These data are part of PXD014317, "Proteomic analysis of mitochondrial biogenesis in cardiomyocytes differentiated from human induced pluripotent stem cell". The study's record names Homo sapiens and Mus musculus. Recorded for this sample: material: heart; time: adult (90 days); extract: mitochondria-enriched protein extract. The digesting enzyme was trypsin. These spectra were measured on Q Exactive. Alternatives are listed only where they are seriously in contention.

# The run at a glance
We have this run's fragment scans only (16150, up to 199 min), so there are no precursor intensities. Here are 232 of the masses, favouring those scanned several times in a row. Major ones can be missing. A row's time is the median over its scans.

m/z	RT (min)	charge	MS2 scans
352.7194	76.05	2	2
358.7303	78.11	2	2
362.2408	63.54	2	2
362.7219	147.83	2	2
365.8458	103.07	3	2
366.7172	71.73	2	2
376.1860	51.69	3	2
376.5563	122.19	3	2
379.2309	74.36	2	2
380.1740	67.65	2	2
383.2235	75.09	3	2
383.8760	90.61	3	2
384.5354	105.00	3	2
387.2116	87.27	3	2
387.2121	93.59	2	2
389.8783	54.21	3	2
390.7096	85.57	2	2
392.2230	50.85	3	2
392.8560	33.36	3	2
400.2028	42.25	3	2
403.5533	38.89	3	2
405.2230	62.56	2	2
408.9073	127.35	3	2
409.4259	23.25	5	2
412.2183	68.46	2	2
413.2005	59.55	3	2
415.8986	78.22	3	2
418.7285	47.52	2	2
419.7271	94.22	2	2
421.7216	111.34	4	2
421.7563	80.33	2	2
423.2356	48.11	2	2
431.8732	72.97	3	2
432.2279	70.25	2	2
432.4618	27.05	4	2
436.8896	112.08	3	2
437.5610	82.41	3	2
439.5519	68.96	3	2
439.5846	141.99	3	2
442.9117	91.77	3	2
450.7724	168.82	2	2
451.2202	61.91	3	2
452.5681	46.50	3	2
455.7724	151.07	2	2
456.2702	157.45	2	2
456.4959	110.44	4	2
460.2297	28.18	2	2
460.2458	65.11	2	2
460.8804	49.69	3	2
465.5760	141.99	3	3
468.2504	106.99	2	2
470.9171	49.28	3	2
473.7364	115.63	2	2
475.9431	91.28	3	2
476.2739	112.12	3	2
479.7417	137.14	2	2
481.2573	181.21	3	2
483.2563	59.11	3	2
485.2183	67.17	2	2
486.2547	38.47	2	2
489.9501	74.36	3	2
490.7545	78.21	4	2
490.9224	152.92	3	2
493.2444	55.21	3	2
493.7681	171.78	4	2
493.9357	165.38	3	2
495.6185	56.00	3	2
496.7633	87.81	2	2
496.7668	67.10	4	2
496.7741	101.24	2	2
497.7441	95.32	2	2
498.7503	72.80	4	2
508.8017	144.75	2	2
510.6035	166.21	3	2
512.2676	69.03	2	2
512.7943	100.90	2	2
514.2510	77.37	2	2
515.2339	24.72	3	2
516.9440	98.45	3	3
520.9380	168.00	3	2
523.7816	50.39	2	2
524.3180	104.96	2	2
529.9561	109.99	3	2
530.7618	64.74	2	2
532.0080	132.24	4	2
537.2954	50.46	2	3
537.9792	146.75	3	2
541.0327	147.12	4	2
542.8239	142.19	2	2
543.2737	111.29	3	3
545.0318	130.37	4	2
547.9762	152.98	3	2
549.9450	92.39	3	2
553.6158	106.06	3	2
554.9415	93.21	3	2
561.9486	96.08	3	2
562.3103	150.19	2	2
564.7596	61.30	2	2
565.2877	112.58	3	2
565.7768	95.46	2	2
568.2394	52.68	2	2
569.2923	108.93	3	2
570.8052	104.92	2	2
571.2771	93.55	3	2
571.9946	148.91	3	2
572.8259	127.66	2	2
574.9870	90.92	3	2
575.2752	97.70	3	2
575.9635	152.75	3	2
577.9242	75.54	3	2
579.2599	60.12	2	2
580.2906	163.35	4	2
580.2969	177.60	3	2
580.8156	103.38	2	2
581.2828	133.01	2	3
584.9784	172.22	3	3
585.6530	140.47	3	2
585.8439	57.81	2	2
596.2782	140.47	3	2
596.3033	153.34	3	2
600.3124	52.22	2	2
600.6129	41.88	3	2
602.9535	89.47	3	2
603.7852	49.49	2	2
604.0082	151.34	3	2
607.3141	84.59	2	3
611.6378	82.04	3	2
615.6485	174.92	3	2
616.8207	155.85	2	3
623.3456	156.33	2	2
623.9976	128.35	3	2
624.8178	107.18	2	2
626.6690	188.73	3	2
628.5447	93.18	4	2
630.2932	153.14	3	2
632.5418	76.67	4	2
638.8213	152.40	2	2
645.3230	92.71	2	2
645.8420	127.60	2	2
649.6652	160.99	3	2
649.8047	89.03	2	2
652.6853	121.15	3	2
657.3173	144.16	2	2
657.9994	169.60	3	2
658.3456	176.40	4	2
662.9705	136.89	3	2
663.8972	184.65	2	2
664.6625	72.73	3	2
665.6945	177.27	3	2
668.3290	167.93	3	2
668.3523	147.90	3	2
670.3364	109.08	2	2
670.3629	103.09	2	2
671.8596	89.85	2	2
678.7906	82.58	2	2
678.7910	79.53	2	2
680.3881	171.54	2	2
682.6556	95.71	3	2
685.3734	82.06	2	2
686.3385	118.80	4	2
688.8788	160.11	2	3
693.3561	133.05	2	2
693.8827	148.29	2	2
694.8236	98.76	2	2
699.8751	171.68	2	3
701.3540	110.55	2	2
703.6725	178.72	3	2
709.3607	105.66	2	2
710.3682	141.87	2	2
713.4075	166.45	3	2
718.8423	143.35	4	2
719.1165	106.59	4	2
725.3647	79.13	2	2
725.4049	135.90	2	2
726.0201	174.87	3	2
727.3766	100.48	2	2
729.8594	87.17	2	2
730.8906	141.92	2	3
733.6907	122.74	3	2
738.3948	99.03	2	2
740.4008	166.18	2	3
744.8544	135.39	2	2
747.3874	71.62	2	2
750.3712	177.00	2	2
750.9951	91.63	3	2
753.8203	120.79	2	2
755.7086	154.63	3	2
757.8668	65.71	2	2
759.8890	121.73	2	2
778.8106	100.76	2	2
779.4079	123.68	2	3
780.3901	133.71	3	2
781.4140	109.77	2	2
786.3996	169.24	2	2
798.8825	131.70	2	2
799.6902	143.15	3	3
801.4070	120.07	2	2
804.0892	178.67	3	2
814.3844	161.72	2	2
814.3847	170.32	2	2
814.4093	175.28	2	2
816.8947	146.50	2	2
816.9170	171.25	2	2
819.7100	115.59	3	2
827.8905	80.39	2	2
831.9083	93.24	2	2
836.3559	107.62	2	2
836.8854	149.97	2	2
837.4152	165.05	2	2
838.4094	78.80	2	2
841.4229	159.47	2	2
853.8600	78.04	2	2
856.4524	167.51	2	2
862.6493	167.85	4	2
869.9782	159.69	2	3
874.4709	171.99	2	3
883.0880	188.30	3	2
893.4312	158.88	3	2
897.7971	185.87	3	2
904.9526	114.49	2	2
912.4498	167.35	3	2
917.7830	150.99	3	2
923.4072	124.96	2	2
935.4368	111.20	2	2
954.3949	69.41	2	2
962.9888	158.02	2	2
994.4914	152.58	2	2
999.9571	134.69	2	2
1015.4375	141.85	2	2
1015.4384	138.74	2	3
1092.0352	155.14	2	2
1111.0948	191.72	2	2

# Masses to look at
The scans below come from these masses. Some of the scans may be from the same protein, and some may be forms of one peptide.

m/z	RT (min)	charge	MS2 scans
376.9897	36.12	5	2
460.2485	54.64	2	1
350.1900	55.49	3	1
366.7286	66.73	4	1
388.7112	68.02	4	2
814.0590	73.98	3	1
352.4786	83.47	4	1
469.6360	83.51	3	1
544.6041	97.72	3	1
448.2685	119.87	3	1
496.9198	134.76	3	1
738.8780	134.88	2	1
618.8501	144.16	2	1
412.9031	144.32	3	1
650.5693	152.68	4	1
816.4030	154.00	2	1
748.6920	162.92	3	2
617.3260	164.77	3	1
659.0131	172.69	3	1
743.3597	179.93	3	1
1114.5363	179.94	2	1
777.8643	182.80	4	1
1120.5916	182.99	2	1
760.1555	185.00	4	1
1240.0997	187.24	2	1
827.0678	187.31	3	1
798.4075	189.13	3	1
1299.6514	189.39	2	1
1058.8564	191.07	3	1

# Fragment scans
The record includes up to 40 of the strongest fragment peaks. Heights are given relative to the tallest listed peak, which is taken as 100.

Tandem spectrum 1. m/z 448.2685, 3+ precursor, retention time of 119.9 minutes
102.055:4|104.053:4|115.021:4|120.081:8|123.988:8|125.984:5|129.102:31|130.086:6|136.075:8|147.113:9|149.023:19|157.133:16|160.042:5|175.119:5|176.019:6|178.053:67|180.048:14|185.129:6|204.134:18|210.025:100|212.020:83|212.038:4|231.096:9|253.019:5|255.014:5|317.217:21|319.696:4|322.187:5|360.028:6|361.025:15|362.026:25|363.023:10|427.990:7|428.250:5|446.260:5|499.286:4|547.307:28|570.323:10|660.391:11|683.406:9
Marked peaks:
* 147.113 = y1 +K
* 204.134 = y2 +G
* 317.217 = y3 +L
* 446.260 = y4 +E
* 547.307 = y5 +T
* 660.391 = y6 +L
* 185.129 = b2 +AL
* 570.323 = b5 +KEQ
* 683.406 = b6 +L
* 129.102 = y1-H2O
* 130.086 = y1-NH3
* 428.250 = y4-H2O
* 322.187 = y6-NH3²⁺
* 157.133 = a2
* 499.286 = internal LKEQ
* 102.055 = immonium E
Peptide call: ALKEQLLTELGK
Confidence: 0.99
Protein: Spectrin alpha chain, erythrocytic 1 (Spta1, P08032)

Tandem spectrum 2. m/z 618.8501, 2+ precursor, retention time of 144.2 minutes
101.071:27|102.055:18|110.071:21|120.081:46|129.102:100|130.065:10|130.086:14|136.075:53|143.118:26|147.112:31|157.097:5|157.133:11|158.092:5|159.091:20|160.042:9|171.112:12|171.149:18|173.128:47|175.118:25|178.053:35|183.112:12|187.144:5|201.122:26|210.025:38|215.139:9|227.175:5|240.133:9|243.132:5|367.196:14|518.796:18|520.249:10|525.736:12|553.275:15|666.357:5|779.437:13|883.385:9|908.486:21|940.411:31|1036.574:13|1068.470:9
Marked peaks:
* 147.112 = y1 +K
* 367.196 = y3 +GY
* 553.275 = y4 +W
* 666.357 = y5 +L
* 779.437 = y6 +L
* 908.486 = y7 +E
* 1036.574 = y8 +K
* 518.796 = y8²⁺
* 201.122 = b2 +SL
* 129.102 = y1-H2O
* 130.086 = y1-NH3
* 183.112 = b2-H2O
* 173.128 = a2
* 520.249 = internal LWGY
* 102.055 = immonium E
* 136.075 = immonium Y
* 159.091 = immonium W
Peptide call: SLKELLWGYK
Confidence: 0.99
Protein: Platelet glycoprotein 4 (Cd36, Q08857)

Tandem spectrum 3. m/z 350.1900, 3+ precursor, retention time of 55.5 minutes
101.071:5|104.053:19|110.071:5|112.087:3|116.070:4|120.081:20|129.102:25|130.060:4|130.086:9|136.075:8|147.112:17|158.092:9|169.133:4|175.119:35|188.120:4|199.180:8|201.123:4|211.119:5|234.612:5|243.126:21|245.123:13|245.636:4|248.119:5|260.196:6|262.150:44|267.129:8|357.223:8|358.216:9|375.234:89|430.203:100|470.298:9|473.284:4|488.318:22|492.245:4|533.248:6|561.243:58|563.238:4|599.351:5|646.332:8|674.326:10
Marked peaks:
* 175.119 = y1 +R
* 262.150 = y2 +S
* 375.234 = y3 +L
* 188.120 = y3²⁺
* 488.318 = y4 +L
* 158.092 = b3²⁺ +ARS
* 430.203 = b4 +D
* 561.243 = b5 +M
* 674.326 = b6 +L
* 245.123 = y2-NH3
* 357.223 = y3-H2O
* 211.119 = b2-NH3
* 533.248 = a5
* 646.332 = a6
* 201.123 = internal LS
* 358.216 = internal MLL
* 104.053 = immonium M
* 112.087 = immonium R-NH3
Peptide call: ARSDMLLSR
Confidence: 0.99
Protein: Protein NipSnap homolog 2 (Nipsnap2, O55126)

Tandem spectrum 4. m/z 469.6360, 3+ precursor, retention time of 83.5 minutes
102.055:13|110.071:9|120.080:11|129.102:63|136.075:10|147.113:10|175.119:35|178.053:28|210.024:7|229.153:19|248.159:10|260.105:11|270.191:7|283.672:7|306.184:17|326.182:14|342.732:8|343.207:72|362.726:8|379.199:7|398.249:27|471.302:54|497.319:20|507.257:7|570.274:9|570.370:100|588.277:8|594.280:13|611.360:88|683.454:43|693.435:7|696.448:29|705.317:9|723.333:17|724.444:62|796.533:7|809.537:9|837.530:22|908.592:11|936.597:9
Marked peaks:
* 175.119 = y1 +R
* 343.207 = y3 +PA
* 471.302 = y4 +K
* 570.370 = y5 +V
* 683.454 = y6 +L
* 796.533 = y7 +I
* 270.191 = b2 +RL
* 398.249 = b3 +Q
* 497.319 = b4 +V
* 611.360 = b5 +N
* 306.184 = b5²⁺
* 724.444 = b6 +I
* 362.726 = b6²⁺
* 837.530 = b7 +L
* 936.597 = b8 +V
* 326.182 = y3-NH3
* 696.448 = a6
* 809.537 = a7
Peptide call: RLQVNILVKPAR
Confidence: 0.99
Protein: Platelet glycoprotein 4 (Cd36, Q08857)
Probable second peptide in the scan: VC(cam)VQTVESGAMTK [z=3] - y1 147.113, y2 248.159, b2 260.105, y3 379.199, y5 507.257, b5 588.277, y7 723.333

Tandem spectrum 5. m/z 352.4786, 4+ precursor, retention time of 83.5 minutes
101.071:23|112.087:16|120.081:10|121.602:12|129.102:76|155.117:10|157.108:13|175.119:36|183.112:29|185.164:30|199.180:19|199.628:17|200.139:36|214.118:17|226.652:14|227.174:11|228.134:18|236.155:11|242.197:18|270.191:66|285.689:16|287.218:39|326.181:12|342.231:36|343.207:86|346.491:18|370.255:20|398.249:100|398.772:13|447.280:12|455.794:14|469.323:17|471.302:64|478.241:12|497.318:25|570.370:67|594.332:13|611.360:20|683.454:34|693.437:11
Same neutral mass as scan 4, at another charge and at about the same time. Recurring here: that scan's b3, b4, b5, y1, y3, y4, y5 and y6.
Marked peaks:
* 175.119 = y1 +R
* 343.207 = y3 +PA
* 471.302 = y4 +K
* 236.155 = y4²⁺
* 570.370 = y5 +V
* 285.689 = y5²⁺
* 683.454 = y6 +L
* 342.231 = y6²⁺
* 398.772 = y7²⁺ +I
* 455.794 = y8²⁺ +N
* 270.191 = b2 +RL
* 398.249 = b3 +Q
* 199.628 = b3²⁺
* 497.318 = b4 +V
* 611.360 = b5 +N
* 157.108 = y1-H2O
* 326.181 = y3-NH3
* 447.280 = y8-NH3²⁺
* 594.332 = b5-NH3
* 242.197 = a2
* 370.255 = a3
* 469.323 = a4
* 199.180 = internal IL-CO
* 200.139 = internal QV-CO
* 214.118 = internal VN
* 227.174 = internal IL
* 228.134 = internal QV
* 101.071 = immonium Q
* 112.087 = immonium R-NH3
Peptide call: RLQVNILVKPAR
Confidence: 0.99
Protein: Platelet glycoprotein 4 (Cd36, Q08857)

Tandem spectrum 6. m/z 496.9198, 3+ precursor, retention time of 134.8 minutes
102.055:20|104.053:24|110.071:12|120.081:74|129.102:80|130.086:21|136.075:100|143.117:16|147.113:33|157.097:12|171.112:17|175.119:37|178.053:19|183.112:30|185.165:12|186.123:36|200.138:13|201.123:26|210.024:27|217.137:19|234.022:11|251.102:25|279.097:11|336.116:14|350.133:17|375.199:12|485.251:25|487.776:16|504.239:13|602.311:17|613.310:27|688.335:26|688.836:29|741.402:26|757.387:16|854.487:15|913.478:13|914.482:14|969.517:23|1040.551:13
Marked peaks:
* 175.119 = y1 +R
* 485.251 = y3 +FY
* 613.310 = y4 +Q
* 741.402 = y5 +K
* 854.487 = y6 +L
* 969.517 = y7 +D
* 1040.551 = y8 +A
* 602.311 = y9²⁺ +Y
* 688.335 = y11²⁺ +GD
* 171.112 = b2 +LG
* 143.117 = a2
* 251.102 = internal DY-CO
* 279.097 = internal DY
* 336.116 = internal GDY
* 350.133 = internal DYA
* 120.081 = immonium F
* 136.075 = immonium Y
* 688.836 = y11²⁺+i
Peptide call: LGDYADLKQFYR
Confidence: 0.99
Protein: Spectrin alpha chain, erythrocytic 1 (Spta1, P08032)

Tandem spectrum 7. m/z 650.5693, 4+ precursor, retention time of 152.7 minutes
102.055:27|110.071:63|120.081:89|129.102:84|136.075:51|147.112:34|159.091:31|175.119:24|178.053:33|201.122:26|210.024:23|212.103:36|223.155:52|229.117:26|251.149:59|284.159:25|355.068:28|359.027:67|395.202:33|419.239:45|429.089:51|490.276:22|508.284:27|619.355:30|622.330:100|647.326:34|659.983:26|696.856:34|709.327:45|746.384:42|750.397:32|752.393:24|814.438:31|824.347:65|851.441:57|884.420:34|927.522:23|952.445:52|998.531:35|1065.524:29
Marked peaks:
* 175.119 = y1 +R
* 709.327 = y6
* 824.347 = y7 +D
* 952.445 = y8 +K
* 1065.524 = y9 +I
* 647.326 = y11²⁺ +EV
* 696.856 = y12²⁺ +V
* 746.384 = y13²⁺ +V
* 659.983 = y17³⁺
* 251.149 = b2 +HI
* 395.202 = b4 +GS
* 508.284 = b5 +I
* 622.330 = b6 +N
* 490.276 = b5-H2O
* 223.155 = a2
* 201.122 = internal SI
* 212.103 = internal NP
* 229.117 = internal VE
* 102.055 = immonium E
* 110.071 = immonium H
* 136.075 = immonium Y
Peptide call: HIGSINPNC(cam)DVVEVIKDGYENAR
Confidence: 0.99
Protein: [Pyruvate dehydrogenase (acetyl-transferring)] kinase isozyme 1, mitochondrial (Pdk1, Q8BFP9)

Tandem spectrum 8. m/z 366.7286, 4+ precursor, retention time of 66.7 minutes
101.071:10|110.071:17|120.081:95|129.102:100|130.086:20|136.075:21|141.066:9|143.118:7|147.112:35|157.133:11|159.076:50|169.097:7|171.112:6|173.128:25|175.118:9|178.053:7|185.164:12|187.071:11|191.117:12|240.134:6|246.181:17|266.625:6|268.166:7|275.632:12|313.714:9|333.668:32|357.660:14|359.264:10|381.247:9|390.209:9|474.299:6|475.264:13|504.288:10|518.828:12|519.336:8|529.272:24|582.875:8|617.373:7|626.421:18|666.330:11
Marked peaks:
* 147.112 = y1 +K
* 246.181 = y2 +V
* 359.264 = y3 +L
* 626.421 = y6 +PAV
* 313.714 = y6²⁺
* 518.828 = y10²⁺
* 582.875 = y11²⁺ +K
* 187.071 = b2 +DA
* 129.102 = y1-H2O
* 130.086 = y1-NH3
* 159.076 = a2
* 268.166 = internal PAV
* 381.247 = internal PAVL
* 101.071 = immonium Q
Peptide call: DALKGPQKPAVLVK
Confidence: 0.99
Protein: Dihydroorotate dehydrogenase (quinone), mitochondrial (Dhodh, O35435)

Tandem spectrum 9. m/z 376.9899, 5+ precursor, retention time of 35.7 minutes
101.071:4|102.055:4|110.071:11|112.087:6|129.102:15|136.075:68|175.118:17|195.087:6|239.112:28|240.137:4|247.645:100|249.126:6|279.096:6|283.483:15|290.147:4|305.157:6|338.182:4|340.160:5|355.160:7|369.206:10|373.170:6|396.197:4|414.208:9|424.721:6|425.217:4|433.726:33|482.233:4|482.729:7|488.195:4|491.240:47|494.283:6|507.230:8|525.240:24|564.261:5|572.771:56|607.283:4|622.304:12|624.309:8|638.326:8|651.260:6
Marked peaks:
* 175.118 = y1 +R
* 494.283 = y3 +YR
* 247.645 = y3²⁺
* 305.157 = y4²⁺ +D
* 433.726 = y6²⁺ +EK
* 491.240 = y7²⁺ +D
* 622.304 = y9²⁺ +VY
* 638.326 = b6
* 572.771 = b10²⁺
* 424.721 = y6-H2O²⁺
* 425.217 = y6-NH3²⁺
* 482.233 = y7-H2O²⁺
* 482.729 = y7-NH3²⁺
* 239.112 = internal TH
* 279.096 = internal YD
* 340.160 = internal THT
* 355.160 = internal DEK-H2O
* 373.170 = internal DEK
* 488.195 = internal DEKD
* 101.071 = immonium Q
* 102.055 = immonium E
* 110.071 = immonium H
* 112.087 = immonium R-NH3
* 136.075 = immonium Y
Peptide call: ITHTGQVYDEKDYRR
Confidence: 0.99
Protein: NADH dehydrogenase [ubiquinone] iron-sulfur protein 6, mitochondrial (Ndufs6, P52503)

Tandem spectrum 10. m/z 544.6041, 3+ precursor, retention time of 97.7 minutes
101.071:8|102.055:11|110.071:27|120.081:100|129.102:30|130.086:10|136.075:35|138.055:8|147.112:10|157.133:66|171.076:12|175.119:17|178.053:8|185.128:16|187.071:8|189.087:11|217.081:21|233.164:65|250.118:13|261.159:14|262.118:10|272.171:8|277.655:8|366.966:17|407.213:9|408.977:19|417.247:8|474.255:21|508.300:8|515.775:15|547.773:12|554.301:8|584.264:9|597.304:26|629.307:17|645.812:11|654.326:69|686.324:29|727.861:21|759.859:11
Marked peaks:
* 175.119 = y1 +R
* 272.171 = y2 +P
* 474.255 = y8²⁺
* 547.773 = y9²⁺ +M(ox)
* 629.307 = y10²⁺ +Y
* 686.324 = y11²⁺ +N
* 759.859 = y12²⁺ +F
* 261.159 = b2 +LF
* 508.300 = y4-NH3
* 515.775 = y9-CH4SO²⁺
* 597.304 = y10-CH4SO²⁺
* 654.326 = y11-CH4SO²⁺
* 727.861 = y12-CH4SO²⁺
* 233.164 = a2
* 171.076 = internal ST-H2O
* 189.087 = internal ST
* 262.118 = internal FN
* 120.081 = immonium F
* 136.075 = immonium Y
Peptide call: LFNYM(ox)YSTAPRPR
Confidence: 0.99
Protein: [Pyruvate dehydrogenase (acetyl-transferring)] kinase isozyme 1, mitochondrial (Pdk1, Q8BFP9)

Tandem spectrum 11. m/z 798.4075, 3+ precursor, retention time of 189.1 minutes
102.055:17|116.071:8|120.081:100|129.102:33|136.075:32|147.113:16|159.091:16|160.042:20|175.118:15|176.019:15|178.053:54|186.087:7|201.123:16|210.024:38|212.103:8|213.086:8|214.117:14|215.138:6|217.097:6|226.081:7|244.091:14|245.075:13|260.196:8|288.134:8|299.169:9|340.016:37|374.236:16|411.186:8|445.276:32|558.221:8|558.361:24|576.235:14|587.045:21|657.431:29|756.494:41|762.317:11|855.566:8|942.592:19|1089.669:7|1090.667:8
Marked peaks:
* 147.113 = y1 +K
* 260.196 = y2 +I
* 374.236 = y3 +N
* 445.276 = y4 +A
* 558.361 = y5 +L
* 657.431 = y6 +V
* 756.494 = y7 +V
* 855.566 = y8 +V
* 942.592 = y9 +S
* 1089.669 = y10 +F
* 245.075 = b2 +ED
* 576.235 = b5 +IAM(ox)
* 762.317 = b6 +W
* 129.102 = y1-H2O
* 411.186 = b4-H2O
* 558.221 = b5-H2O
* 102.055 = a1
* 186.087 = internal AN
* 214.117 = internal VN
* 226.081 = internal NE-H2O
* 244.091 = internal NE
* 299.169 = internal LAN
* 120.081 = immonium F
* 159.091 = immonium W
* 1090.667 = y10+i
Peptide call: EDIAM(ox)WEVNEAFSVVVLANIK
Confidence: 0.99
Protein: Acetyl-CoA acetyltransferase, mitochondrial (Acat1, Q8QZT1)

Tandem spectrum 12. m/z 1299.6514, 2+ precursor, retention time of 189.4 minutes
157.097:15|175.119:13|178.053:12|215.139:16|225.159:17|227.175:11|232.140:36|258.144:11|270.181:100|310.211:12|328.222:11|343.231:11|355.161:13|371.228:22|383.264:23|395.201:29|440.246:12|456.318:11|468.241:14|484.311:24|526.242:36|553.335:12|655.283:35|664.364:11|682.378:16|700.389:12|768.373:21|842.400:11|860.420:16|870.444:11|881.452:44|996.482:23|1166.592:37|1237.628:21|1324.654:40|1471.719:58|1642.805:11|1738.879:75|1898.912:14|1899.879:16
Marked peaks:
* 175.119 = y1 +R
* 232.140 = y2 +G
* 395.201 = y3 +Y
* 526.242 = y4 +M
* 655.283 = y5 +E
* 768.373 = y6 +L
* 881.452 = y7 +L
* 996.482 = y8 +D
* 1166.592 = y10 +GL
* 1237.628 = y11 +A
* 1324.654 = y12 +S
* 1471.719 = y13 +F
* 1738.879 = y16 +PGI
* 1898.912 = y17 +C(cam)
* 157.097 = b2 +GV
* 270.181 = b3 +I
* 383.264 = b4 +L
* 484.311 = b5 +T
* 700.389 = b7 +SE
* 860.420 = b8 +C(cam)
* 553.335 = b6-H2O
* 682.378 = b7-H2O
* 842.400 = b8-H2O
* 456.318 = a5
* 215.139 = internal LT
* 227.175 = internal IL
* 310.211 = internal ILT-H2O
* 328.222 = internal ILT
Peptide call: GVILTSEC(cam)PGIFSAGLDLLEMYGR
Confidence: 0.99
Protein: Enoyl-CoA delta isomerase 1, mitochondrial (Eci1, P42125)

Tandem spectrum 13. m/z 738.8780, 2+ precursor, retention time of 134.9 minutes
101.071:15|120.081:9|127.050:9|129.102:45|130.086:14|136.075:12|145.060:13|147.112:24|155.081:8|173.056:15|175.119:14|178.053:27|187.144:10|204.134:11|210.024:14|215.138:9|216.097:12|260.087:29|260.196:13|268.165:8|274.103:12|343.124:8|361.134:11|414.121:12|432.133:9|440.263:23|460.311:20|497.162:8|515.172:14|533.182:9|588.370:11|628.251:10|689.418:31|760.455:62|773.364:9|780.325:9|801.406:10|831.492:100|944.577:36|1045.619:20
Marked peaks:
* 147.112 = y1 +K
* 260.196 = y2 +L
* 460.311 = y4 +SL
* 588.370 = y5 +Q
* 689.418 = y6 +T
* 760.455 = y7 +A
* 831.492 = y8 +A
* 944.577 = y9 +L
* 1045.619 = y10 +T
* 173.056 = b2 +GD
* 260.087 = b3 +S
* 432.133 = b5 +GD
* 533.182 = b6 +T
* 129.102 = y1-H2O
* 130.086 = y1-NH3
* 414.121 = b5-H2O
* 515.172 = b6-H2O
* 628.251 = b7-H2O
* 145.060 = a2
* 187.144 = internal TL-CO
* 215.138 = internal TL
* 216.097 = internal QS
* 274.103 = internal GDT
* 361.134 = internal SGDT
* 101.071 = immonium Q
Peptide call: GDSGDTLAATQSLLK
Confidence: 0.99
Protein: Spectrin alpha chain, erythrocytic 1 (Spta1, P08032)

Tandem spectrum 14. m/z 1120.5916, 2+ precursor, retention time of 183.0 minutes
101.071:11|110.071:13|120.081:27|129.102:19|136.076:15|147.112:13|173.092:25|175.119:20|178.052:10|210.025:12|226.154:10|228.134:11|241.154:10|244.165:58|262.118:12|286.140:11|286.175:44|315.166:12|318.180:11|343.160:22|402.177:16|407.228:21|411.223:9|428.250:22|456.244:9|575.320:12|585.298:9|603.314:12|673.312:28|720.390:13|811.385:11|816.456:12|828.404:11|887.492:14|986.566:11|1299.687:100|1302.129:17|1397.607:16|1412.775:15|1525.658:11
Marked peaks:
* 175.119 = y1 +R
* 816.456 = y8
* 887.492 = y9 +A
* 986.566 = y10 +V
* 1299.687 = y13 +PTD
* 1412.775 = y14 +L
* 173.092 = b2 +TA
* 286.175 = b3 +L
* 828.404 = b8
* 811.385 = b8-NH3
* 286.140 = internal DVA
* 315.166 = internal VASG
Peptide call: TALINADELPTDVASGEALLAR
Confidence: 0.90
Protein: Spectrin alpha chain, erythrocytic 1 (Spta1, P08032)

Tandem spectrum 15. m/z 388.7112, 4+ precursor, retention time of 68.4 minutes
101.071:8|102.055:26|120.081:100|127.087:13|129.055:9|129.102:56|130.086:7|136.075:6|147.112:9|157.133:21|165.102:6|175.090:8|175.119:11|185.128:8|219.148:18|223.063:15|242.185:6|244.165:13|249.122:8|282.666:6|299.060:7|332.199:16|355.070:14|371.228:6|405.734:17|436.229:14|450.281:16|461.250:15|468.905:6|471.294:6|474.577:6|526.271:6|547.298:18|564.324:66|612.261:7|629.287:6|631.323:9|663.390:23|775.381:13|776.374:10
Marked peaks:
* 147.112 = y1 +K
* 450.281 = y3 +FR
* 564.324 = y4 +N
* 282.666 = y4²⁺
* 663.390 = y5 +V
* 332.199 = y5²⁺
* 405.734 = y6²⁺ +F
* 242.185 = b2 +LK
* 371.228 = b3 +E
* 129.102 = y1-H2O
* 130.086 = y1-NH3
* 547.298 = y4-NH3
* 461.250 = y7-H2O²⁺
* 101.071 = immonium Q
* 102.055 = immonium E
* 120.081 = immonium F
Peptide call: LKENQEFVNFRK
Confidence: 0.99
Protein: Protein NipSnap homolog 2 (Nipsnap2, O55126)

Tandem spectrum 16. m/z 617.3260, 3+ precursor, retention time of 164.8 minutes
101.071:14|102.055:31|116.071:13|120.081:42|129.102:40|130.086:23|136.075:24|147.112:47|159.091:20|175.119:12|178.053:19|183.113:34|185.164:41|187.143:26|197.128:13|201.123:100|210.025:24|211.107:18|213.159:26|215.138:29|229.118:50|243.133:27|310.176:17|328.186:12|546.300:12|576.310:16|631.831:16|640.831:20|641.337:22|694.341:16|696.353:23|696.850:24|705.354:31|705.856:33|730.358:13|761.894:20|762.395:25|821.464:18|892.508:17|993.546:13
Marked peaks:
* 147.112 = y1 +K
* 546.300 = y4 +NWV
* 821.464 = y6 +FK
* 892.508 = y7 +A
* 993.546 = y8 +T
* 576.310 = y10²⁺ +GT
* 640.831 = y11²⁺ +E
* 705.354 = y12²⁺ +E
* 761.894 = y13²⁺ +L
* 229.118 = b2 +EV
* 328.186 = b3 +V
* 129.102 = y1-H2O
* 130.086 = y1-NH3
* 631.831 = y11-H2O²⁺
* 696.353 = y12-H2O²⁺
* 211.107 = b2-H2O
* 310.176 = b3-H2O
* 102.055 = a1
* 201.123 = a2
* 185.164 = internal VL-CO
* 213.159 = internal VL
* 215.138 = internal LE-CO
* 243.133 = internal LE
* 120.081 = immonium F
* 159.091 = immonium W
* 641.337 = y11²⁺+i
* 696.850 = y12-H2O²⁺+i
* 705.856 = y12²⁺+i
* 762.395 = y13²⁺+i
Peptide call: EVVLEEGTTAFKNWVK
Confidence: 0.99
Protein: Platelet glycoprotein 4 (Cd36, Q08857)

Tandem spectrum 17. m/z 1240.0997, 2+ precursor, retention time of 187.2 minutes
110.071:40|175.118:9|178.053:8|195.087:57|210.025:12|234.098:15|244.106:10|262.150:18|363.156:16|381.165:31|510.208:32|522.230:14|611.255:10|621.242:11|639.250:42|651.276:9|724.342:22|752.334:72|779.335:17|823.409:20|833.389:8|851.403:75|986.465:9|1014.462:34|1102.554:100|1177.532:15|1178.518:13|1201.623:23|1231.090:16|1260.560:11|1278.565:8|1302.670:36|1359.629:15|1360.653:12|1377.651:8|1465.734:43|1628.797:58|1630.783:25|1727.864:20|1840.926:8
Marked peaks:
* 175.118 = y1 +R
* 262.150 = y2 +S
* 522.230 = y4 +ME
* 651.276 = y5 +E
* 779.335 = y6 +Q
* 1102.554 = y9 +PLI
* 1201.623 = y10 +V
* 1302.670 = y11 +T
* 1465.734 = y12 +Y
* 1628.797 = y13 +Y
* 1727.864 = y14 +V
* 195.087 = b2 +HG
* 381.165 = b3 +W
* 510.208 = b4 +E
* 639.250 = b5 +E
* 752.334 = b6 +L
* 851.403 = b7 +V
* 1014.462 = b8 +Y
* 1177.532 = b9 +Y
* 1278.565 = b10 +T
* 1377.651 = b11 +V
* 363.156 = b3-H2O
* 621.242 = b5-H2O
* 833.389 = b7-H2O
* 1260.560 = b10-H2O
* 1359.629 = b11-H2O
* 611.255 = a5
* 724.342 = a6
* 823.409 = a7
* 986.465 = a8
* 1231.090 = p-H2O²⁺
* 244.106 = internal GW
* 110.071 = immonium H
Peptide call: HGWEELVYYTVPLIQEMESR
Confidence: 0.99
Protein: Protein NipSnap homolog 2 (Nipsnap2, O55126)

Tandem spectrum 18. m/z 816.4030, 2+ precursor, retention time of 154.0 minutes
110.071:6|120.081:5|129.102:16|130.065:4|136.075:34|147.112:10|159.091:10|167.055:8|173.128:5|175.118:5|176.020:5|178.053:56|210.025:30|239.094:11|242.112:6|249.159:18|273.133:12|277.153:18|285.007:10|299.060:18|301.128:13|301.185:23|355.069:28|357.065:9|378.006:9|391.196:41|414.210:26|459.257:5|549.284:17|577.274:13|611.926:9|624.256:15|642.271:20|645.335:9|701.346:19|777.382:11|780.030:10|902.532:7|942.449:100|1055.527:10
Marked peaks:
* 147.112 = y1 +K
* 301.185 = y3 +PG
* 701.346 = y7
* 942.449 = y10 +PGS
* 1055.527 = y11 +L
* 277.153 = b2 +YL
* 391.196 = b3 +N
* 577.274 = b4 +W
* 129.102 = y1-H2O
* 249.159 = a2
* 242.112 = internal PGS
* 273.133 = internal NW-CO
* 301.128 = internal NW
* 414.210 = internal LNW
* 136.075 = immonium Y
* 159.091 = immonium W
Peptide call: YLNWLPGSPSSEPGK
Confidence: 0.99
Protein: Macrophage mannose receptor 1 (Mrc1, Q61830)

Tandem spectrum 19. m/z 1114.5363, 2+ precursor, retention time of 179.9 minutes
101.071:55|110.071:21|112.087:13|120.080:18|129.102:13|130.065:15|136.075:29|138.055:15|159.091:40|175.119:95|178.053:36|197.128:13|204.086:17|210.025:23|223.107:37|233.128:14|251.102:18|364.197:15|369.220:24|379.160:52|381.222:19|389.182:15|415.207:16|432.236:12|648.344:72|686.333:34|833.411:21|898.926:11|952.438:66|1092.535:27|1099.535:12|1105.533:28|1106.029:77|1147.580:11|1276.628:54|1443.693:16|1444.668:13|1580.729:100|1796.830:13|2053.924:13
Marked peaks:
* 175.119 = y1 +R
* 432.236 = y3 +WA
* 952.438 = y7
* 1580.729 = y13
* 251.102 = b2 +SY
* 379.160 = b3 +Q
* 648.344 = b5 +LR
* 1147.580 = b10
* 1276.628 = b11 +E
* 1796.830 = b15
* 898.926 = b15²⁺
* 2053.924 = b17 +WA
* 415.207 = y3-NH3
* 223.107 = a2
* 1105.533 = p-H2O²⁺
* 1106.029 = p-NH3²⁺
* 101.071 = immonium Q
* 112.087 = immonium R-NH3
* 136.075 = immonium Y
* 159.091 = immonium W
Peptide call: SYQLRPGTMIEWGNYWAR
Confidence: 0.90
Protein: Protein NipSnap homolog 2 (Nipsnap2, O55126)

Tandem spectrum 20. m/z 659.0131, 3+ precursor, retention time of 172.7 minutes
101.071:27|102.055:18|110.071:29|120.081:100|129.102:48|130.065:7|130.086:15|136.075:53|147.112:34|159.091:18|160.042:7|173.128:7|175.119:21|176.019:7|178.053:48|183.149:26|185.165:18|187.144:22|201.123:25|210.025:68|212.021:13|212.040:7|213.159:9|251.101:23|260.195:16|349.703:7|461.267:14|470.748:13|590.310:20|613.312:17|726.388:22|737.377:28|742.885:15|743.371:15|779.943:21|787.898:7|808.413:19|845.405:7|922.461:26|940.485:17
Marked peaks:
* 147.112 = y1 +K
* 260.195 = y2 +I
* 461.267 = y4 +NS
* 590.310 = y5 +E
* 737.377 = y6 +F
* 808.413 = y7 +A
* 922.461 = y8 +N
* 613.312 = b5
* 726.388 = b6 +L
* 940.485 = b8 +VD
* 470.748 = b8²⁺
* 129.102 = y1-H2O
* 130.086 = y1-NH3
* 173.128 = internal SI-CO
* 185.165 = internal LV-CO
* 201.123 = internal SI
* 213.159 = internal LV
* 102.055 = immonium E
* 110.071 = immonium H
* 120.081 = immonium F
Peptide call: KHEAFLVDLNAFENSIK
Confidence: 0.99
Protein: Spectrin alpha chain, erythrocytic 1 (Spta1, P08032)

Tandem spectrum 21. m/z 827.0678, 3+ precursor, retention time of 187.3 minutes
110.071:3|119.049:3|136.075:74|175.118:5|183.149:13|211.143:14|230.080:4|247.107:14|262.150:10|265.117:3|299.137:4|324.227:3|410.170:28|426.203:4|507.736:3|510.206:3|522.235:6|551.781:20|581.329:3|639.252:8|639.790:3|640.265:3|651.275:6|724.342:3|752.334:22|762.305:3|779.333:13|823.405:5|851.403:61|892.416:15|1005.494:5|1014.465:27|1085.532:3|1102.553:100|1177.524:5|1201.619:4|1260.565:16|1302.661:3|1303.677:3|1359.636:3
The same neutral mass as scan 17, in a different charge state and at about the same time. The peaks in common include that scan's y1, y2, y4, y5, y6, y9, y10 and y11.
Marked peaks:
* 175.118 = y1 +R
* 262.150 = y2 +S
* 522.235 = y4 +ME
* 651.275 = y5 +E
* 779.333 = y6 +Q
* 892.416 = y7 +I
* 1005.494 = y8 +L
* 1102.553 = y9 +P
* 551.781 = y9²⁺
* 1201.619 = y10 +V
* 1302.661 = y11 +T
* 510.206 = b4
* 639.252 = b5 +E
* 752.334 = b6 +L
* 851.403 = b7 +V
* 426.203 = b7²⁺
* 1014.465 = b8 +Y
* 507.736 = b8²⁺
* 1177.524 = b9 +Y
* 639.790 = b10²⁺ +T
* 762.305 = y6-NH3
* 1085.532 = y9-NH3
* 1260.565 = b10-H2O
* 1359.636 = b11-H2O
* 724.342 = a6
* 823.405 = a7
* 183.149 = internal PL-CO
* 211.143 = internal PL
* 247.107 = internal YT-H2O
* 265.117 = internal YT
* 324.227 = internal PLI
* 581.329 = internal PLIQE
* 110.071 = immonium H
* 136.075 = immonium Y
Peptide call: HGWEELVYYTVPLIQEMESR
Confidence: 0.99
Protein: Protein NipSnap homolog 2 (Nipsnap2, O55126)

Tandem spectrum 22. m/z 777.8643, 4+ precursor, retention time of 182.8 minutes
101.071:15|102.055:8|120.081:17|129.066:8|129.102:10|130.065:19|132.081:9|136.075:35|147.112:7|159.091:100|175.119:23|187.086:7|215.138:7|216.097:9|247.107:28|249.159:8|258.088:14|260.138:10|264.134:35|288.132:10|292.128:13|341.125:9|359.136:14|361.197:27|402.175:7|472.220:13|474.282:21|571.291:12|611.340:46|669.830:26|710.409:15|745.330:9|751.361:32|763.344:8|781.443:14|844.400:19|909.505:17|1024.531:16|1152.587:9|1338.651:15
Marked peaks:
* 175.119 = y1 +R
* 361.197 = y2 +W
* 474.282 = y3 +L
* 611.340 = y4 +H
* 710.409 = y5 +V
* 781.443 = y6 +A
* 909.505 = y7 +Q
* 1024.531 = y8 +D
* 1152.587 = y9 +Q
* 1338.651 = y11 +GE
* 669.830 = y11²⁺
* 751.361 = y12²⁺ +Y
* 844.400 = y13²⁺ +W
* 292.128 = b2 +QY
* 763.344 = b6
* 745.330 = b6-H2O
* 101.071 = a1
* 264.134 = a2
* 215.138 = internal TL
* 216.097 = internal NT
* 258.088 = internal PC(cam)
* 260.138 = internal TW-CO
* 288.132 = internal TW
* 341.125 = internal PC(cam)T-H2O
* 359.136 = internal PC(cam)T
* 402.175 = internal TWN
* 472.220 = internal PC(cam)TL
* 571.291 = internal PC(cam)TLV
* 102.055 = immonium E
* 136.075 = immonium Y
* 159.091 = immonium W
Peptide call: QYPC(cam)TLVGTWNTWYGEQDQAVHLWR
Confidence: 0.99
Protein: Protein NipSnap homolog 2 (Nipsnap2, O55126)

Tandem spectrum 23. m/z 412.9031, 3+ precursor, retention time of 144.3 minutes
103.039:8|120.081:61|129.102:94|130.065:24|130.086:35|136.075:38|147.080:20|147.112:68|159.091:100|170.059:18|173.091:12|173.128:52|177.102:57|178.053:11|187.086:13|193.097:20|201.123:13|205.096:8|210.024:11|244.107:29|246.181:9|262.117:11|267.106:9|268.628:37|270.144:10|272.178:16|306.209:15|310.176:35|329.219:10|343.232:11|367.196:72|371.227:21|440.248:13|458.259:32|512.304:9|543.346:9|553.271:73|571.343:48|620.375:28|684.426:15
Same neutral mass as scan 2, at another charge and at about the same time. Recurring here: that scan's b2, y1, y3 and y4.
Marked peaks:
* 147.112 = y1 +K
* 310.176 = y2 +Y
* 367.196 = y3 +G
* 553.271 = y4 +W
* 201.123 = b2 +SL
* 329.219 = b3 +K
* 458.259 = b4 +E
* 571.343 = b5 +L
* 684.426 = b6 +L
* 129.102 = y1-H2O
* 130.086 = y1-NH3
* 147.080 = y2-NH3²⁺
* 268.628 = y4-NH3²⁺
* 440.248 = b4-H2O
* 173.128 = a2
* 543.346 = a5
* 244.107 = internal WG
* 371.227 = internal LKE
* 136.075 = immonium Y
* 159.091 = immonium W
Peptide call: SLKELLWGYK
Confidence: 0.99
Protein: Platelet glycoprotein 4 (Cd36, Q08857)

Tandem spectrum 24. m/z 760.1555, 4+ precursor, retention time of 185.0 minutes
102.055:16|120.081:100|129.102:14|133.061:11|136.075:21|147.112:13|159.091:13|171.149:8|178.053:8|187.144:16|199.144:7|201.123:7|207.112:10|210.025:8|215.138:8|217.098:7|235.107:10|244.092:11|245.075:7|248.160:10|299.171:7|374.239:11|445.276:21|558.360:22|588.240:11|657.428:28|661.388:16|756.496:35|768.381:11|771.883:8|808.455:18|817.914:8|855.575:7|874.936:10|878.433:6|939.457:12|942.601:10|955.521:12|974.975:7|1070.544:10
Compared with scan 11, the neutral mass is about 644.39 Da heavier. Recurring here: that scan's y1, y3, y4, y5, y6, y7 and y9.
Marked peaks:
* 147.112 = y1 +K
* 374.239 = y3 +NI
* 445.276 = y4 +A
* 558.360 = y5 +L
* 657.428 = y6 +V
* 756.496 = y7 +V
* 942.601 = y9 +SV
* 235.107 = b2 +YA
* 768.381 = b13²⁺
* 817.914 = b14²⁺ +V
* 874.936 = b15²⁺ +N
* 939.457 = b16²⁺ +E
* 974.975 = b17²⁺ +A
* 129.102 = y1-H2O
* 217.098 = b2-H2O
* 207.112 = a2
* 171.149 = internal VV-CO
* 199.144 = internal VV
* 244.092 = internal NE
* 245.075 = internal ED
* 299.171 = internal LAN
* 102.055 = immonium E
* 120.081 = immonium F
* 136.075 = immonium Y
* 159.091 = immonium W
Peptide call: YAGLKKEDIAMWEVNEAFSVVVLANIK
Confidence: 0.99
Protein: Acetyl-CoA acetyltransferase, mitochondrial (Acat1, Q8QZT1)

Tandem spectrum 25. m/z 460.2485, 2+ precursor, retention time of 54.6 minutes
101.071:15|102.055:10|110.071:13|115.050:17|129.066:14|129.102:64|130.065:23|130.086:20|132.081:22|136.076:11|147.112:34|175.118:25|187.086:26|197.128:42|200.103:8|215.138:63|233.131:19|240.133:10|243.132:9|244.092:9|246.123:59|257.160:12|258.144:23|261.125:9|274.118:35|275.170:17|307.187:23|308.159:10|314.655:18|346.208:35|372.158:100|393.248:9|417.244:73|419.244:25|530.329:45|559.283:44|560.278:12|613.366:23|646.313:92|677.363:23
Marked peaks:
* 147.112 = y1 +K
* 275.170 = y2 +Q
* 346.208 = y3 +A
* 417.244 = y4 +A
* 530.329 = y5 +I
* 677.363 = y6 +M(ox)
* 243.132 = b2 +EI
* 129.102 = y1-H2O
* 130.086 = y1-NH3
* 257.160 = y2-H2O
* 258.144 = y2-NH3
* 613.366 = y6-CH4SO
* 372.158 = b3-H2O
* 102.055 = a1
* 215.138 = a2
* 200.103 = internal AQ
* 233.131 = internal IM(ox)-CO
* 261.125 = internal IM(ox)
* 101.071 = immonium Q
Peptide call: EIM(ox)IAAQK
Confidence: 0.99
Protein: Cytochrome c oxidase subunit 5B, mitochondrial (Cox5b, P19536)

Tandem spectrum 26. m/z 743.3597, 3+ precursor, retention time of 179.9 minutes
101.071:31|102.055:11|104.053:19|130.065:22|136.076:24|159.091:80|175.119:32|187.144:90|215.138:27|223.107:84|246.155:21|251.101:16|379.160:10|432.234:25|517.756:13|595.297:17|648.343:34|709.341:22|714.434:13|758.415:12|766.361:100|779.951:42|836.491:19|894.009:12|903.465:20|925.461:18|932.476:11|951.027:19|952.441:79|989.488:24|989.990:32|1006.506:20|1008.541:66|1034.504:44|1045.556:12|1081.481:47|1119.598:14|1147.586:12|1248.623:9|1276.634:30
Same neutral mass as scan 19, at another charge and at about the same time. Recurring here: scan 19's b2, b3, b5, b10, b11, y1, y3 and y7.
Marked peaks:
* 175.119 = y1 +R
* 246.155 = y2 +A
* 432.234 = y3 +W
* 595.297 = y4 +Y
* 709.341 = y5 +N
* 766.361 = y6 +G
* 952.441 = y7 +W
* 1081.481 = y8 +E
* 925.461 = y15²⁺
* 989.488 = y16²⁺ +Q
* 251.101 = b2 +SY
* 379.160 = b3 +Q
* 648.343 = b5 +LR
* 903.465 = b8 +PGT
* 1034.504 = b9 +M
* 517.756 = b9²⁺
* 1147.586 = b10 +I
* 1276.634 = b11 +E
* 223.107 = a2
* 1006.506 = a9
* 1119.598 = a10
* 101.071 = immonium Q
* 102.055 = immonium E
* 104.053 = immonium M
* 136.076 = immonium Y
* 159.091 = immonium W
* 989.990 = y16²⁺+i
Peptide call: SYQLRPGTMIEWGNYWAR
Confidence: 0.99
Protein: Protein NipSnap homolog 2 (Nipsnap2, O55126)

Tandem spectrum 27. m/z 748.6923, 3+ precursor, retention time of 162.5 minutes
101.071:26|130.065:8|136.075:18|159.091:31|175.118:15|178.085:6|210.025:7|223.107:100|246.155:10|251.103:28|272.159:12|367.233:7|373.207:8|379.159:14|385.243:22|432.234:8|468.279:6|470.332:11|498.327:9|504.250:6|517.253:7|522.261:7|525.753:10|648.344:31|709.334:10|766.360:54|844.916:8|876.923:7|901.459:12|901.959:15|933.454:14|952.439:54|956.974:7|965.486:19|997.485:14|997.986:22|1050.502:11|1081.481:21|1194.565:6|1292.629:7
Relative to scan 19, the neutral mass is about 16.00 Da heavier. Shared peaks include scan 19's b2, b3, b5, y1, y3 and y7. Moved by the same mass: scan 19's b11 to 1292.629.
Marked peaks:
* 175.118 = y1 +R
* 246.155 = y2 +A
* 432.234 = y3 +W
* 709.334 = y5 +NY
* 766.360 = y6 +G
* 952.439 = y7 +W
* 1081.481 = y8 +E
* 1194.565 = y9 +I
* 933.454 = y15²⁺
* 997.485 = y16²⁺ +Q
* 251.103 = b2 +SY
* 379.159 = b3 +Q
* 648.344 = b5 +LR
* 1050.502 = b9
* 525.753 = b9²⁺
* 1292.629 = b11 +IE
* 901.459 = y15-CH4SO²⁺
* 965.486 = y16-CH4SO²⁺
* 223.107 = a2
* 101.071 = immonium Q
* 136.075 = immonium Y
* 159.091 = immonium W
* 901.959 = y15-CH4SO²⁺+i
* 997.986 = y16²⁺+i
Peptide call: SYQLRPGTM(ox)IEWGNYWAR
Confidence: 0.98
Protein: Protein NipSnap homolog 2 (Nipsnap2, O55126)

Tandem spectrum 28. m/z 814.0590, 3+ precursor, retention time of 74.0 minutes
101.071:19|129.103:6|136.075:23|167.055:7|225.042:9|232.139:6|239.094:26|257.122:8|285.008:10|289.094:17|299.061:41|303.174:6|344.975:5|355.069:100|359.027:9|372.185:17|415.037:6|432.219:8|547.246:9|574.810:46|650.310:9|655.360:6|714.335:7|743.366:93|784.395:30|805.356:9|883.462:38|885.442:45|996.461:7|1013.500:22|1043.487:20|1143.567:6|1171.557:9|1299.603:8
Marked peaks:
* 232.139 = y2 +GR
* 303.174 = y3 +A
* 432.219 = y4 +E
* 547.246 = y5 +D
* 743.366 = y7 +PV
* 372.185 = y7²⁺
* 885.442 = y9 +AA
* 1013.500 = y10 +Q
* 655.360 = b6
* 784.395 = b7 +E
* 883.462 = b8 +V
* 1043.487 = b9 +C(cam)
* 1171.557 = b10 +Q
* 1299.603 = b11 +Q
* 650.310 = b11²⁺
* 714.335 = b12²⁺ +Q
* 996.461 = y10-NH3
* 257.122 = internal QQ
* 289.094 = internal C(cam)Q
* 101.071 = immonium Q
Peptide call: ALRDQAEVC(cam)QQQQAAPVDEAGR
Confidence: 0.99
Protein: Spectrin alpha chain, erythrocytic 1 (Spta1, P08032)

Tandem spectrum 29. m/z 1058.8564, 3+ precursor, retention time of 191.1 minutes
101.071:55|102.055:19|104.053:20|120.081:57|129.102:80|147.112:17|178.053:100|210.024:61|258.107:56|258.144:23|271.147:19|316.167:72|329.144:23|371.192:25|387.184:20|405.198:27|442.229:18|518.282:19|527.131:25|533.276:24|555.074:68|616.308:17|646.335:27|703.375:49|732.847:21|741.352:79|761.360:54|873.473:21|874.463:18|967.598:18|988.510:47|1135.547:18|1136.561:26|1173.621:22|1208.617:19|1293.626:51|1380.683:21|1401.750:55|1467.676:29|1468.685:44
Marked peaks:
* 147.112 = y1 +K
* 405.198 = y3 +EE
* 518.282 = y4 +I
* 646.335 = y5 +Q
* 761.360 = y6 +D
* 874.463 = y7 +I
* 988.510 = y8 +N
* 1135.547 = y9 +F
* 1293.626 = y11 +GT
* 1380.683 = y12 +S
* 1467.676 = y13 +S
* 741.352 = b13²⁺
* 129.102 = y1-H2O
* 258.144 = y2-H2O
* 387.184 = y3-H2O
* 1136.561 = b10-NH3
* 732.847 = b13-NH3²⁺
* 102.055 = a1
* 329.144 = internal AQE
* 371.192 = internal QEL
* 442.229 = internal LAQE
* 101.071 = immonium Q
* 120.081 = immonium F
* 1468.685 = y13+i
Peptide call: EDPLKDLNDLAQELISSGTFNIDQIEEK
Confidence: 0.90
Protein: Spectrin alpha chain, erythrocytic 1 (Spta1, P08032)

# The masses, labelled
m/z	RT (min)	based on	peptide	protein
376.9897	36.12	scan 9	ITHTGQVYDEKDYRR	Ndufs6
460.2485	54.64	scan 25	EIM(ox)IAAQK	Cox5b
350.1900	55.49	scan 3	ARSDMLLSR	Nipsnap2
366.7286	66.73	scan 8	DALKGPQKPAVLVK	Dhodh
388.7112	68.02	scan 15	LKENQEFVNFRK	Nipsnap2
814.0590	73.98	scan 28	ALRDQAEVC(cam)QQQQAAPVDEAGR	Spta1
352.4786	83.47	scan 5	RLQVNILVKPAR	Cd36
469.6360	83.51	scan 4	RLQVNILVKPAR	Cd36
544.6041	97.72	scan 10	LFNYM(ox)YSTAPRPR	Pdk1
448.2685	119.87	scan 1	ALKEQLLTELGK	Spta1
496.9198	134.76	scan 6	LGDYADLKQFYR	Spta1
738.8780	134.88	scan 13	GDSGDTLAATQSLLK	Spta1
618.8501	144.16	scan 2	SLKELLWGYK	Cd36
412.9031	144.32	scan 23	SLKELLWGYK	Cd36
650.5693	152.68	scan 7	HIGSINPNC(cam)DVVEVIKDGYENAR	Pdk1
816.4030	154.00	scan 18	YLNWLPGSPSSEPGK	Mrc1
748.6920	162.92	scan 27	SYQLRPGTM(ox)IEWGNYWAR	Nipsnap2
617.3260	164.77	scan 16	EVVLEEGTTAFKNWVK	Cd36
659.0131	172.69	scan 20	KHEAFLVDLNAFENSIK	Spta1
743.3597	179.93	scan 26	SYQLRPGTMIEWGNYWAR	Nipsnap2
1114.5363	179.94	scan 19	SYQLRPGTMIEWGNYWAR	Nipsnap2
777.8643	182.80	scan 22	QYPC(cam)TLVGTWNTWYGEQDQAVHLWR	Nipsnap2
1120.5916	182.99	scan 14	TALINADELPTDVASGEALLAR	Spta1
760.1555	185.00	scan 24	YAGLKKEDIAMWEVNEAFSVVVLANIK	Acat1
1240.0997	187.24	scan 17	HGWEELVYYTVPLIQEMESR	Nipsnap2
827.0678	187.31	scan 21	HGWEELVYYTVPLIQEMESR	Nipsnap2
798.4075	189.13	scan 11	EDIAM(ox)WEVNEAFSVVVLANIK	Acat1
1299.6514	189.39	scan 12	GVILTSEC(cam)PGIFSAGLDLLEMYGR	Eci1
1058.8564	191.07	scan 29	EDPLKDLNDLAQELISSGTFNIDQIEEK	Spta1

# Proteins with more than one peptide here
- Scans 1, 6, 13, 14, 20, 28 and 29: 7 peptides of Spectrin alpha chain, erythrocytic 1 (Spta1, P08032). These scans cover residues 388-409, 938-976, 1482-1505, 1658-1685 and 1843-1857 of its 2415 residues.
- Scans 2, 4, 5, 16 and 23: 3 peptides of Platelet glycoprotein 4 (Cd36, Q08857). These scans cover residues 41-56, 174-183 and 386-397 of its 472 residues.
- Scans 3, 15, 17, 19, 21, 22, 26 and 27: 5 peptides of Protein NipSnap homolog 2 (Nipsnap2, O55126). These scans cover residues 100-124, 139-159, 186-203 and 251-270 of its 281 residues.
- Scans 7 and 10: 2 peptides of [Pyruvate dehydrogenase (acetyl-transferring)] kinase isozyme 1, mitochondrial (Pdk1, Q8BFP9). These scans cover residues 213-235 and 329-341 of its 434 residues.
- Scans 11 and 24: 2 peptides of Acetyl-CoA acetyltransferase, mitochondrial (Acat1, Q8QZT1). These scans cover residues 336-362 of its 424 residues.